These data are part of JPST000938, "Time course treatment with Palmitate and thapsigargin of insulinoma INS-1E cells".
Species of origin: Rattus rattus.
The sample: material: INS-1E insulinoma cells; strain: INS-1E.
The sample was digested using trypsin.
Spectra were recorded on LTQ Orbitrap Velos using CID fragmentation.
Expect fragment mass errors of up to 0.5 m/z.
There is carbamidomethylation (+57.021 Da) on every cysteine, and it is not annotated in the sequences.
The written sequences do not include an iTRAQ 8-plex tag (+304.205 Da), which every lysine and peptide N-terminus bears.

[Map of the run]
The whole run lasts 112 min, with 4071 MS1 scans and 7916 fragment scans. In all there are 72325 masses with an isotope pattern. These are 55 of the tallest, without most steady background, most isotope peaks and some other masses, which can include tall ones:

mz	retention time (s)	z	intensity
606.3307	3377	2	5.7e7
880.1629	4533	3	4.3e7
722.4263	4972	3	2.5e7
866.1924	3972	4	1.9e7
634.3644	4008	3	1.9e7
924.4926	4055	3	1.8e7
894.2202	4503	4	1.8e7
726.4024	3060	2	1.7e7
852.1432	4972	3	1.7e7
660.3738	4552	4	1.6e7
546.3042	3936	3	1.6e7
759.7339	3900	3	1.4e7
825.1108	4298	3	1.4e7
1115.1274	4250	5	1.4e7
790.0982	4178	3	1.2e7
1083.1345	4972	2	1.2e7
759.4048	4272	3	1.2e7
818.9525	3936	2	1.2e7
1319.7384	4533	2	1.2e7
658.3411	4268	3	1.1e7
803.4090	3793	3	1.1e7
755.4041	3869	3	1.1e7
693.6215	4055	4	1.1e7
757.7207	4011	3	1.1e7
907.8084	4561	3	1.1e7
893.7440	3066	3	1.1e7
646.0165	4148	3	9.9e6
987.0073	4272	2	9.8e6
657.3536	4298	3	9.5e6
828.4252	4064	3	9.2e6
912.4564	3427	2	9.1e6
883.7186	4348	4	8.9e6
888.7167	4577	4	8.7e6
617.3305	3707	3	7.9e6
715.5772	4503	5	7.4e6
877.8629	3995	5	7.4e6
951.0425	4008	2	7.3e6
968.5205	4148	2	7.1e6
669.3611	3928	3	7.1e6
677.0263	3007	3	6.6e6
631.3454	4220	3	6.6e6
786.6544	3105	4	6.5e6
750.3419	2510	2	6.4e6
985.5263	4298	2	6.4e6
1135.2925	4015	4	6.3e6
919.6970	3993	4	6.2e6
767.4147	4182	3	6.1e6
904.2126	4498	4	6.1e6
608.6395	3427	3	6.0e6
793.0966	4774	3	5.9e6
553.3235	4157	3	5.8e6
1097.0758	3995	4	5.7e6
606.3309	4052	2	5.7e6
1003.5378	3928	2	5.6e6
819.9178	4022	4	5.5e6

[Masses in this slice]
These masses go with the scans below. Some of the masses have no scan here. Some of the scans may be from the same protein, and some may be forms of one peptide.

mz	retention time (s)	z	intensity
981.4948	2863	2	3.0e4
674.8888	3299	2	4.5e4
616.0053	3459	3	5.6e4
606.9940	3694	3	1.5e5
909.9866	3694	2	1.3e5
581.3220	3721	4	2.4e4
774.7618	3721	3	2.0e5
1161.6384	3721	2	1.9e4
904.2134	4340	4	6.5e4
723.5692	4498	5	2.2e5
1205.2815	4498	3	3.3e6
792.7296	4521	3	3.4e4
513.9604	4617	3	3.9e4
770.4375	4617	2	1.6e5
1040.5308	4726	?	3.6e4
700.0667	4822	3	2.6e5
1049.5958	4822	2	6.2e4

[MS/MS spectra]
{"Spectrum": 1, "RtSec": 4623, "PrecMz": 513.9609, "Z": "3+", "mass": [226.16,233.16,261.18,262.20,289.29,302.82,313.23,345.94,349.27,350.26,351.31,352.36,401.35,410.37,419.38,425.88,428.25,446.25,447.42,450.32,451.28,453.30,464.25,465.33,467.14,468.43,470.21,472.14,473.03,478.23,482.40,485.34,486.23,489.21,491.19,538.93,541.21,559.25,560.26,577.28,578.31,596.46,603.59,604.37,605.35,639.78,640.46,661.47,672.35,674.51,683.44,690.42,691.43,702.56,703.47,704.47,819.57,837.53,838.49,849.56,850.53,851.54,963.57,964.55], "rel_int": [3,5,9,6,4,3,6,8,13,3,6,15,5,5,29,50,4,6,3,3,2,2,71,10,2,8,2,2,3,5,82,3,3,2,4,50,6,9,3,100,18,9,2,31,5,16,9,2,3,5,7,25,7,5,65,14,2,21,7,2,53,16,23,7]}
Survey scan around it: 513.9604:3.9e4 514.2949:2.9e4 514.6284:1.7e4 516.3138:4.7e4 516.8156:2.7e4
Best match: ADLVFIIDSSR - almost certain, 99%
Source protein: Matrilin 2 (Matn2, F1LXS3, Rattus norvegicus)
Assignments: {"577.28": "y5", "482.40": "b6^2+", "464.25": "y4", "703.47": "b4", "850.53": "b5", "538.93": "b7^2+", "425.88": "b5^2+", "604.37": "b3", "419.38": "y7^2+", "690.42": "y6", "963.57": "b6", "837.53": "y7", "578.31": "y5 isotope", "851.54": "b5 isotope", "639.78": "b9^2+", "352.36": "b4^2+", "704.47": "b4 isotope", "349.27": "y3", "465.33": "y4 isotope", "596.46": "b8^2+", "345.94": "y6^2+", "964.55": "b6 isotope", "691.43": "y6 isotope", "838.49": "y7 isotope", "683.44": "b10^2+", "446.25": "y4-H2O", "605.35": "b3 isotope", "289.29": "y5^2+", "350.26": "y3 isotope"}

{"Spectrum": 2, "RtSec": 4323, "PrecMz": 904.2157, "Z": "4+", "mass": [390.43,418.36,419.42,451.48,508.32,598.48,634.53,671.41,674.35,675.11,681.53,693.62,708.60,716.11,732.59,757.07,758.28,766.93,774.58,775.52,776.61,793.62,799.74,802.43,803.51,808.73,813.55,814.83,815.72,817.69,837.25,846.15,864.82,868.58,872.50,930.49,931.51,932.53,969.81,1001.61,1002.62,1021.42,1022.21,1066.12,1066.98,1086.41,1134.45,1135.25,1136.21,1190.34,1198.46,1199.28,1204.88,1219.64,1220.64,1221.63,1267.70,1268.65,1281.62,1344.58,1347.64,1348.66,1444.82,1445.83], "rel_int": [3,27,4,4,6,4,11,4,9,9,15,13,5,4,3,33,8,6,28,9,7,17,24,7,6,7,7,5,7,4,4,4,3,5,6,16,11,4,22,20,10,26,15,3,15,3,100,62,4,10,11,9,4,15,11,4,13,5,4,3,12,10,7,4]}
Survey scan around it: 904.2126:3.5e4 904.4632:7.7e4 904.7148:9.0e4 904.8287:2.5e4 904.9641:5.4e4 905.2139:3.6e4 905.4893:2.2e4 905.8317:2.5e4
Best match: IPEDEIW[+31.9898]QPEPESVDVPARPITNTFLER - about even, 40%
Source protein: Amine oxidase [flavin-containing] B (Maob, P19643, Rattus norvegicus), if the peptide is right
Assignments: {"1134.45": "y20^2+", "418.36": "b1", "1021.42": "y18^2+", "1001.61": "b6", "1219.64": "b7", "1347.64": "b8", "1220.64": "b7 isotope", "1198.46": "y21^2+", "1002.62": "b6 isotope", "1348.66": "b8 isotope", "674.35": "b8^2+", "1444.82": "b9", "419.42": "b1 isotope", "1445.83": "b9 isotope", "864.82": "y15^2+"}

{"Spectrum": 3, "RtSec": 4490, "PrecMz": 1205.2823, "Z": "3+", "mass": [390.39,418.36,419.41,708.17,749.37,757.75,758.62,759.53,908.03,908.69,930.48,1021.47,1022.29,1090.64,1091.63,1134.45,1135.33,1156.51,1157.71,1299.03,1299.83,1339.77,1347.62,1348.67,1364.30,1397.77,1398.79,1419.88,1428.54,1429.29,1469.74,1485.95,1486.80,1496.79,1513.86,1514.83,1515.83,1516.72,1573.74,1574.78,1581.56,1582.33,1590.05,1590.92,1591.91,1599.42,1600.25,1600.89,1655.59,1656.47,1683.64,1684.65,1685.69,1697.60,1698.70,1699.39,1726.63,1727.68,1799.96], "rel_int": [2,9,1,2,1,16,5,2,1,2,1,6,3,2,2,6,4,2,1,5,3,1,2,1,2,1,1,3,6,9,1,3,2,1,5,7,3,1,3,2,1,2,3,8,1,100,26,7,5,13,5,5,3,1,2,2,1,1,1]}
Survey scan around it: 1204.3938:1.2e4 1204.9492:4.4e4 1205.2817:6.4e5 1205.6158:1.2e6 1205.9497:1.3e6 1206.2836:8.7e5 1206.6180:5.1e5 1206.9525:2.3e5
Best match: IPEDEIW[+31.9898]QPEPESVDVPARPITNTFLER - less likely, 35%
Source protein: Amine oxidase [flavin-containing] B (Maob, P19643, Rattus norvegicus), if the peptide is right
Assignments: {"757.75": "y13^2+", "418.36": "b1", "1428.54": "y24^2+", "1021.47": "y18^2+", "1134.45": "y20^2+", "1513.86": "y13", "1485.95": "y25^2+", "1573.74": "b10", "1091.63": "b16-H2O^2+", "1574.78": "b10 isotope", "708.17": "y12^2+", "1090.64": "y9", "419.41": "b1 isotope"}

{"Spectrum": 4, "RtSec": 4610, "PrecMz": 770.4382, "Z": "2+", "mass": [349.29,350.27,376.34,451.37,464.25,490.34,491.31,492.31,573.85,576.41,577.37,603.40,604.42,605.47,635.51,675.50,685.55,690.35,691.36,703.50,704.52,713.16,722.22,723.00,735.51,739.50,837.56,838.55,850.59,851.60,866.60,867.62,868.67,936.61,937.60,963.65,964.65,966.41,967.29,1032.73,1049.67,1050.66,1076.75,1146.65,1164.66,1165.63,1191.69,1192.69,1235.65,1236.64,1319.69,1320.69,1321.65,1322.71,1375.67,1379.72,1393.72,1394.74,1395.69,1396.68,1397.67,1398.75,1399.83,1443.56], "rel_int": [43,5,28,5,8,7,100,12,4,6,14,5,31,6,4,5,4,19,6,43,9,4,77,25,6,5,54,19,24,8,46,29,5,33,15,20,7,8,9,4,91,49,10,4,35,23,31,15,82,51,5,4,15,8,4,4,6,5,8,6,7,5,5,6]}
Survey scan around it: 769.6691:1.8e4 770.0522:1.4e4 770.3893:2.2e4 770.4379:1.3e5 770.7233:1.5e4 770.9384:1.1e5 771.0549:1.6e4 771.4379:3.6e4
Same neutral mass as scan 1, at another charge and at about the same time. Recurring here: that scan's b4, b5, b6, y3, y4, y5, y6 and y7.
Best match: ADLVFIIDSSR - almost certain, 99%
Source protein: Matrilin 2 (Matn2, F1LXS3, Rattus norvegicus)
Assignments: {"491.31": "b2", "1049.67": "y9", "837.56": "y7", "1050.66": "y9 isotope", "703.50": "b4", "349.29": "y3", "1164.66": "y10", "936.61": "y8", "1191.69": "b8", "604.42": "b3", "376.34": "b1", "850.59": "b5", "1165.63": "y10 isotope", "963.65": "b6", "838.55": "y7 isotope", "690.35": "y6", "937.60": "y8 isotope", "1192.69": "b8 isotope", "577.37": "y5", "492.31": "b2 isotope", "1076.75": "b7", "704.52": "b4 isotope", "464.25": "y4", "851.60": "b5 isotope", "964.65": "b6 isotope", "576.41": "a3", "605.47": "b3 isotope", "691.36": "y6 isotope", "675.50": "a4", "350.27": "y3 isotope", "1032.73": "y9-NH3", "685.55": "b4-H2O", "1146.65": "y10-H2O", "573.85": "y10-H2O^2+"}

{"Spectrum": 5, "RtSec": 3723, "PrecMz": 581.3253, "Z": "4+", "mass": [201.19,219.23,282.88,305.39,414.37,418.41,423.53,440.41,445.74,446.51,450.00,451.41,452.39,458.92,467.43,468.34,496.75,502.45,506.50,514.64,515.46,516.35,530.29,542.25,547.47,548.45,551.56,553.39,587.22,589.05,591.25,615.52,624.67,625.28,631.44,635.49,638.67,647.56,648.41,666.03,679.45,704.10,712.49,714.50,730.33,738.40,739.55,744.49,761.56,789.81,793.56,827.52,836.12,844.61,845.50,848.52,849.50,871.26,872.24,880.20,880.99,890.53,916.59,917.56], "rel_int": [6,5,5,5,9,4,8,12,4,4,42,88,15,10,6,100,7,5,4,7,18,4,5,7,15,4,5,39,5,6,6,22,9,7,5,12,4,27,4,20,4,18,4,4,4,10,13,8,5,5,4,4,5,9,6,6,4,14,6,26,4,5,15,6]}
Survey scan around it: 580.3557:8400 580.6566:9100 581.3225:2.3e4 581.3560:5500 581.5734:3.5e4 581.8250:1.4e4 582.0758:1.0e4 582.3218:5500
Best match: GPDGLTALEATDNQAIK - almost certain, 99%
Source protein: Myotrophin (Mtpn, P62775, Rattus norvegicus)
Assignments: {"451.41": "y1", "647.56": "y9^2+", "880.20": "b15^2+", "615.52": "b10^2+", "666.03": "b11^2+", "704.10": "y10^2+", "515.46": "b8^2+", "547.47": "y2-NH3 or y7^2+", "916.59": "b7", "452.39": "y1 isotope", "871.26": "b15-H2O^2+", "739.55": "y11^2+", "635.49": "y3", "458.92": "b7^2+", "844.61": "b14^2+", "744.49": "b5", "917.56": "b7 isotope", "631.44": "b4", "827.52": "b6-H2O"}

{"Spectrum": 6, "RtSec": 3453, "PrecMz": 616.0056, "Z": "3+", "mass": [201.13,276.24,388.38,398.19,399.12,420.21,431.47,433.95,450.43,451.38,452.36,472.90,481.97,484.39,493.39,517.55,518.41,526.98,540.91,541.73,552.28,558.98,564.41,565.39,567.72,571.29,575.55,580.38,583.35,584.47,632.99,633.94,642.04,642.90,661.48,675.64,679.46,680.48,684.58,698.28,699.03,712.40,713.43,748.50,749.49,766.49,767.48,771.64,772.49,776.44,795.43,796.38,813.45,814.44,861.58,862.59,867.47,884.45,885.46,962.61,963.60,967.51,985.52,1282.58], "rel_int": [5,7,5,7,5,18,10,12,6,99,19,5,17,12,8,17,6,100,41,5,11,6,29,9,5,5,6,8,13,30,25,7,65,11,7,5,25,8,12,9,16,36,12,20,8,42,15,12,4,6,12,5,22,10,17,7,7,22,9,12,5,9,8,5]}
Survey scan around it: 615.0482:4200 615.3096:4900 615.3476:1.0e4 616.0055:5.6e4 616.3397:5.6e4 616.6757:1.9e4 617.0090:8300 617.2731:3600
Best match: DYETAT[-18.0106]LSDIK - more likely than not, 65%
Source protein: Alpha-actinin-4 (Actn4, Q9QXQ0, Rattus norvegicus), if the peptide is right
Assignments: {"451.38": "y1", "642.04": "b9^2+", "766.49": "y4", "540.91": "b7^2+", "712.40": "b3", "584.47": "b8^2+", "564.41": "y2", "679.46": "y3", "884.45": "b5", "813.45": "b4", "748.50": "y4-H2O", "452.36": "y1 isotope", "420.21": "b1", "861.58": "y5-H2O", "481.97": "y6^2+", "517.55": "y7^2+", "767.48": "y4 isotope", "583.35": "b2", "484.39": "b6^2+", "795.43": "b4-H2O", "962.61": "y6", "713.43": "b3 isotope", "433.95": "b5-H2O^2+", "431.47": "y5-H2O^2+", "814.44": "b4 isotope", "698.28": "b10^2+", "967.51": "b6", "885.46": "b5 isotope", "565.39": "y2 isotope", "680.48": "y3 isotope", "661.48": "y3-H2O", "575.55": "b8-H2O^2+", "558.98": "y8-H2O^2+", "963.60": "y6 isotope", "1282.58": "b9", "472.90": "y6-H2O^2+", "796.38": "b4-H2O isotope", "567.72": "y8^2+"}

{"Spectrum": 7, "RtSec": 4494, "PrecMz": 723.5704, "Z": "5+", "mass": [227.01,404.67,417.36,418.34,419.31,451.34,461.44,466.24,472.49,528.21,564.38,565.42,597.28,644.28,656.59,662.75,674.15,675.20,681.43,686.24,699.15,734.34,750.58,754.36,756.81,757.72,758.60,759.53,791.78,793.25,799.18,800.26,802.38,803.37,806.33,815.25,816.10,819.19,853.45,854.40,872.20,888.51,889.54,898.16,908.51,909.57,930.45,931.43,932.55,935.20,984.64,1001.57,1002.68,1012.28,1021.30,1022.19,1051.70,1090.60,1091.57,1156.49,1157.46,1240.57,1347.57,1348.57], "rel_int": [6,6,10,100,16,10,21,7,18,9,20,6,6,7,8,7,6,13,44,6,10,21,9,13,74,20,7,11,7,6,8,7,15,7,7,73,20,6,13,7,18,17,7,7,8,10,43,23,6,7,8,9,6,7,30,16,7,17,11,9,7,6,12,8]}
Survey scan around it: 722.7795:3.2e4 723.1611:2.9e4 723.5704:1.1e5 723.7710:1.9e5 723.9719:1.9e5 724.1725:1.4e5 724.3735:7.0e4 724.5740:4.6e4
Best match: IPEDEIW[+31.9898]QPEPESVDVPARPITNTFLER - highly likely, 85%
Source protein: Amine oxidase [flavin-containing] B (Maob, P19643, Rattus norvegicus)
Assignments: {"418.34": "b1", "756.81": "y20^3+", "815.25": "y14^2+", "681.43": "y18^3+", "1021.30": "y18^2+", "564.38": "y4", "872.20": "y22^3+", "888.51": "b5", "1090.60": "y9", "419.31": "b1 isotope", "1347.57": "b8", "1091.57": "y9 isotope", "759.53": "b4", "417.36": "y3", "909.57": "y23^3+", "1001.57": "b6", "1348.57": "b8 isotope", "889.54": "b5 isotope", "1002.68": "b6 isotope", "565.42": "y4 isotope"}

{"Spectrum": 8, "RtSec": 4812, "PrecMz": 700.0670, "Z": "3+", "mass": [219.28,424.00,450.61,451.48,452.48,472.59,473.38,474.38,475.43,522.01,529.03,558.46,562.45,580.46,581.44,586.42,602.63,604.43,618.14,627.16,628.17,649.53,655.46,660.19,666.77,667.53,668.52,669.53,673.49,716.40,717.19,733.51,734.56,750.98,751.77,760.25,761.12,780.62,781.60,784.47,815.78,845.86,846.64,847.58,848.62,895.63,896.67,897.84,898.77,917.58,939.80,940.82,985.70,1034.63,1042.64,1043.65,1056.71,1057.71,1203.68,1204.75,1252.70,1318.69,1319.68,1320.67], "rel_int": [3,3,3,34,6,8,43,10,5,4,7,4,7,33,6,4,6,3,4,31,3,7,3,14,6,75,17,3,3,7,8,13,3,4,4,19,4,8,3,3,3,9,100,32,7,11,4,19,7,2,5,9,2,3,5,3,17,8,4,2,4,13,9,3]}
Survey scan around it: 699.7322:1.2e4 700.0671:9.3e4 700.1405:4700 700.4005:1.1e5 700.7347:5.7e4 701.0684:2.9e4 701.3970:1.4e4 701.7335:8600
Best match: GLEEIPIFDISEK - almost certain, 99%
Source protein: Telomere-associated protein RIF1 (Rif1, A0A8I6AHX2, Rattus norvegicus)
Assignments: {"846.64": "b5", "667.53": "y3", "451.48": "y1", "580.46": "y2", "847.58": "b5 isotope", "627.16": "y8^2+", "760.25": "b11^2+", "1056.71": "b7", "668.52": "y3 isotope", "660.19": "b9^2+", "1318.69": "b9", "733.51": "b4", "895.63": "y5", "1319.68": "b9 isotope", "472.59": "b6^2+", "780.62": "y4", "1057.71": "b7 isotope", "529.03": "b7^2+", "649.53": "y3-H2O", "562.45": "y2-H2O", "581.44": "y2 isotope", "602.63": "b8^2+", "452.48": "y1 isotope", "1042.64": "y6", "586.42": "b3-H2O", "896.67": "y5 isotope", "1203.68": "b8", "522.01": "y6^2+", "1252.70": "y8", "734.56": "b4 isotope", "781.60": "y4 isotope", "604.43": "b3", "1043.65": "y6 isotope", "1204.75": "b8 isotope"}

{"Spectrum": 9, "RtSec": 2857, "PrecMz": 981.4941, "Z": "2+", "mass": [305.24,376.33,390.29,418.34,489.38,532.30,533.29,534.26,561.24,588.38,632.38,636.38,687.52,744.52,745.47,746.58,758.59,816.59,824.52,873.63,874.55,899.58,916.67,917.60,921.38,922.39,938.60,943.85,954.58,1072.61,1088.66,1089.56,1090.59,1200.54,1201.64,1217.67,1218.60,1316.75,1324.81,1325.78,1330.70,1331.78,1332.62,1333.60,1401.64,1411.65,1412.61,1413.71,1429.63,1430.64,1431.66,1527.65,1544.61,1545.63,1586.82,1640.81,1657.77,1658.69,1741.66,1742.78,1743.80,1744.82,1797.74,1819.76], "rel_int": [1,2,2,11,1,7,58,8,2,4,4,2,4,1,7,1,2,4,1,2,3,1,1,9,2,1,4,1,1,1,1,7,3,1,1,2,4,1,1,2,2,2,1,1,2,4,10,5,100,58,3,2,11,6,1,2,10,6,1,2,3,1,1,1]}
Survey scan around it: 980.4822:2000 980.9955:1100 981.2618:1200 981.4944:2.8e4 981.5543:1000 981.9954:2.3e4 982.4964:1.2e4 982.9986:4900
Best match: LDPNETNEIANANSR - almost certain, 99%
Source protein: Large ribosomal subunit protein eL19 (Rpl19, P84100, Rattus norvegicus)
Assignments: {"1429.63": "y13", "533.29": "b2", "1430.64": "y13 isotope", "1544.61": "y14", "418.34": "b1", "1412.61": "y13-NH3", "534.26": "b2 isotope", "1089.56": "y10", "745.47": "y7", "1545.63": "y14 isotope", "1413.71": "y13-NH3 isotope", "1411.65": "y13-H2O", "632.38": "y6", "1218.60": "y11", "874.55": "y8", "1090.59": "y10 isotope", "1330.70": "b9", "561.24": "y5", "1401.64": "b10", "1217.67": "b8", "1331.78": "b9 isotope", "1586.82": "b12", "746.58": "y7 isotope"}

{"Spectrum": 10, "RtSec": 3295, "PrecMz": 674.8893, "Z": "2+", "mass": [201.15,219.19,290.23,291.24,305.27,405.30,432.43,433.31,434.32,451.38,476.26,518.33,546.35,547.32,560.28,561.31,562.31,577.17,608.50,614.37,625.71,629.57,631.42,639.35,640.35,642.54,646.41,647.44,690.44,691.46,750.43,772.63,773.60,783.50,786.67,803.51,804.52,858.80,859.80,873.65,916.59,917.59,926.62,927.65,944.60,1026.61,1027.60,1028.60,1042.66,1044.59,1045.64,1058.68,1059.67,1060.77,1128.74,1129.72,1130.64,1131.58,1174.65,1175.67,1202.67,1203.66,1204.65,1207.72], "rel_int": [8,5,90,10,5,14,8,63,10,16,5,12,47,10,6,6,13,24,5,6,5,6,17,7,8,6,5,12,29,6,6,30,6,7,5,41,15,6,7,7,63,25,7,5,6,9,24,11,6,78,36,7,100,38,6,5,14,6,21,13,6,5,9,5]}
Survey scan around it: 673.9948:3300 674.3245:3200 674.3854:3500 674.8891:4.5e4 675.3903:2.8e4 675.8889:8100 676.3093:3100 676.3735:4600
Best match: QLLLTADDR - almost certain, 99%
Source protein: Fructose-bisphosphate aldolase A (Aldoa, P05065, Rattus norvegicus)
Assignments: {"1059.67": "b7", "290.23": "y2", "433.31": "b1", "916.59": "y8", "546.35": "b2", "803.51": "y7", "1060.77": "b7 isotope", "772.63": "b4", "690.44": "y6", "917.59": "y8 isotope", "1174.65": "b8", "631.42": "a3", "804.52": "y7 isotope", "405.30": "a1 or y3", "1175.67": "b8 isotope", "518.33": "a2", "434.32": "b1 isotope", "547.32": "b2 isotope", "926.62": "b6-H2O", "873.65": "b5", "773.60": "b4 isotope", "691.46": "y6 isotope", "1042.66": "b7-NH3", "944.60": "b6", "560.28": "y5-NH3", "642.54": "b3-NH3", "476.26": "y4"}

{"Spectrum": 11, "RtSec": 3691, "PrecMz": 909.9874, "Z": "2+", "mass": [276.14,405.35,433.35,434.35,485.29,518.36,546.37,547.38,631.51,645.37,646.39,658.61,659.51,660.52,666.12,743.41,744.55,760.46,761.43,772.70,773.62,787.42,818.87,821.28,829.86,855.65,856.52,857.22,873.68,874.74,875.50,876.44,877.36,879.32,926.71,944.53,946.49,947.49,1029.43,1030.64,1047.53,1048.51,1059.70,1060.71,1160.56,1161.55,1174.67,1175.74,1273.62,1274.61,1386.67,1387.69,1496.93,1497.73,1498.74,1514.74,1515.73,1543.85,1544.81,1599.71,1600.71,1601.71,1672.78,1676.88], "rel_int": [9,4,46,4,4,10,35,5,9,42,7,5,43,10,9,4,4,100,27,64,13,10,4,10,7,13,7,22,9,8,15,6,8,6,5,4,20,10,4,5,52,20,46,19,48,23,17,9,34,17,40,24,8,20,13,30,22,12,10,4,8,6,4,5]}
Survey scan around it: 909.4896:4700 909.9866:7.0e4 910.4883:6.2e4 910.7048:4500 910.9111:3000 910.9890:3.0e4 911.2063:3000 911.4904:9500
Compared with scan 10, the neutral mass is about 470.20 Da heavier. The peaks in common include that scan's b1, b2, b5, b6, b7 and b8. Moved by the same mass: that scan's y2 to 760.46 (y6 here), y4 to 946.49 (y8 here), y6 to 1160.56 (y10 here), y7 to 1273.62 (y11 here), y8 to 1386.67 (y12 here).
Best match: QLLLTADDRVNPC - almost certain, 99%
Source protein: Fructose-bisphosphate aldolase A (Aldoa, P05065, Rattus norvegicus)
Assignments: {"760.46": "y6", "772.70": "b4 or b11^2+", "1047.53": "y9", "1160.56": "y10", "433.35": "b1", "1059.70": "b7", "659.51": "b3", "645.37": "y5", "1386.67": "y12", "546.37": "b2", "1273.62": "y11", "761.43": "y6 isotope", "1387.69": "y12 isotope", "1161.55": "y10 isotope", "946.49": "y8", "1048.51": "y9 isotope", "1060.71": "b7 isotope", "1274.61": "y11 isotope", "1174.67": "b8", "875.50": "y7", "855.65": "b5-H2O", "1543.85": "b11", "1544.81": "b11 isotope", "660.52": "b3 isotope", "518.36": "a2", "821.28": "b12^2+", "947.49": "y8 isotope", "276.14": "y2", "1175.74": "b8 isotope", "631.51": "a3", "873.68": "b5", "666.12": "b9^2+", "646.39": "y5 isotope", "876.44": "y7 isotope", "926.71": "b6-H2O", "547.38": "b2 isotope", "1030.64": "y9-NH3", "405.35": "a1", "434.35": "b1 isotope", "944.53": "b6", "744.55": "a4", "1029.43": "y9-H2O", "743.41": "y6-NH3"}

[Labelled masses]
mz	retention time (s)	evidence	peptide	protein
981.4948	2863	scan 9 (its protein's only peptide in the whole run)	LDPNETNEIANANSR	Rpl19 (rests on one peptide)
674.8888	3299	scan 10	QLLLTADDR	Aldoa
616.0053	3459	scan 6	DYETAT[-18.0106]LSDIK (uncertain)	Actn4, if the peptide is right
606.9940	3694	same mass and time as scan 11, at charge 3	QLLLTADDRVNPC	Aldoa
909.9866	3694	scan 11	QLLLTADDRVNPC	Aldoa
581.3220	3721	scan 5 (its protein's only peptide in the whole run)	GPDGLTALEATDNQAIK	Mtpn (rests on one peptide)
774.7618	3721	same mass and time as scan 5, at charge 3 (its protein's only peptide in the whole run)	GPDGLTALEATDNQAIK	Mtpn (rests on one peptide)
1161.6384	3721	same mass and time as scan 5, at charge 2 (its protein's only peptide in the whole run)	GPDGLTALEATDNQAIK	Mtpn (rests on one peptide)
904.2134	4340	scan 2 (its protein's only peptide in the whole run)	IPEDEIW[+31.9898]QPEPESVDVPARPITNTFLER (only a guess)	Maob, if the peptide is right (rests on one peptide)
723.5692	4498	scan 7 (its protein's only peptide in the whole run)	IPEDEIW[+31.9898]QPEPESVDVPARPITNTFLER	Maob (rests on one peptide)
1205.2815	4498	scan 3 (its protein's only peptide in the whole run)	IPEDEIW[+31.9898]QPEPESVDVPARPITNTFLER (only a guess)	Maob, if the peptide is right (rests on one peptide)
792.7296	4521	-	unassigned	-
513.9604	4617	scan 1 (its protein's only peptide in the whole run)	ADLVFIIDSSR	Matn2 (rests on one peptide)
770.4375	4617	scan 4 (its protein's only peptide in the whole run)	ADLVFIIDSSR	Matn2 (rests on one peptide)
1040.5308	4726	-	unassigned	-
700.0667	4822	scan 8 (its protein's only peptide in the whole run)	GLEEIPIFDISEK	Rif1 (rests on one peptide)
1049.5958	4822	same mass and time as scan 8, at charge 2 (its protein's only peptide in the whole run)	GLEEIPIFDISEK	Rif1 (rests on one peptide)

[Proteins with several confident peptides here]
- Scans 10 and 11: 2 peptides of Fructose-bisphosphate aldolase A (Aldoa, P05065, Rattus norvegicus). These scans cover residues 61-73 of its 364 residues.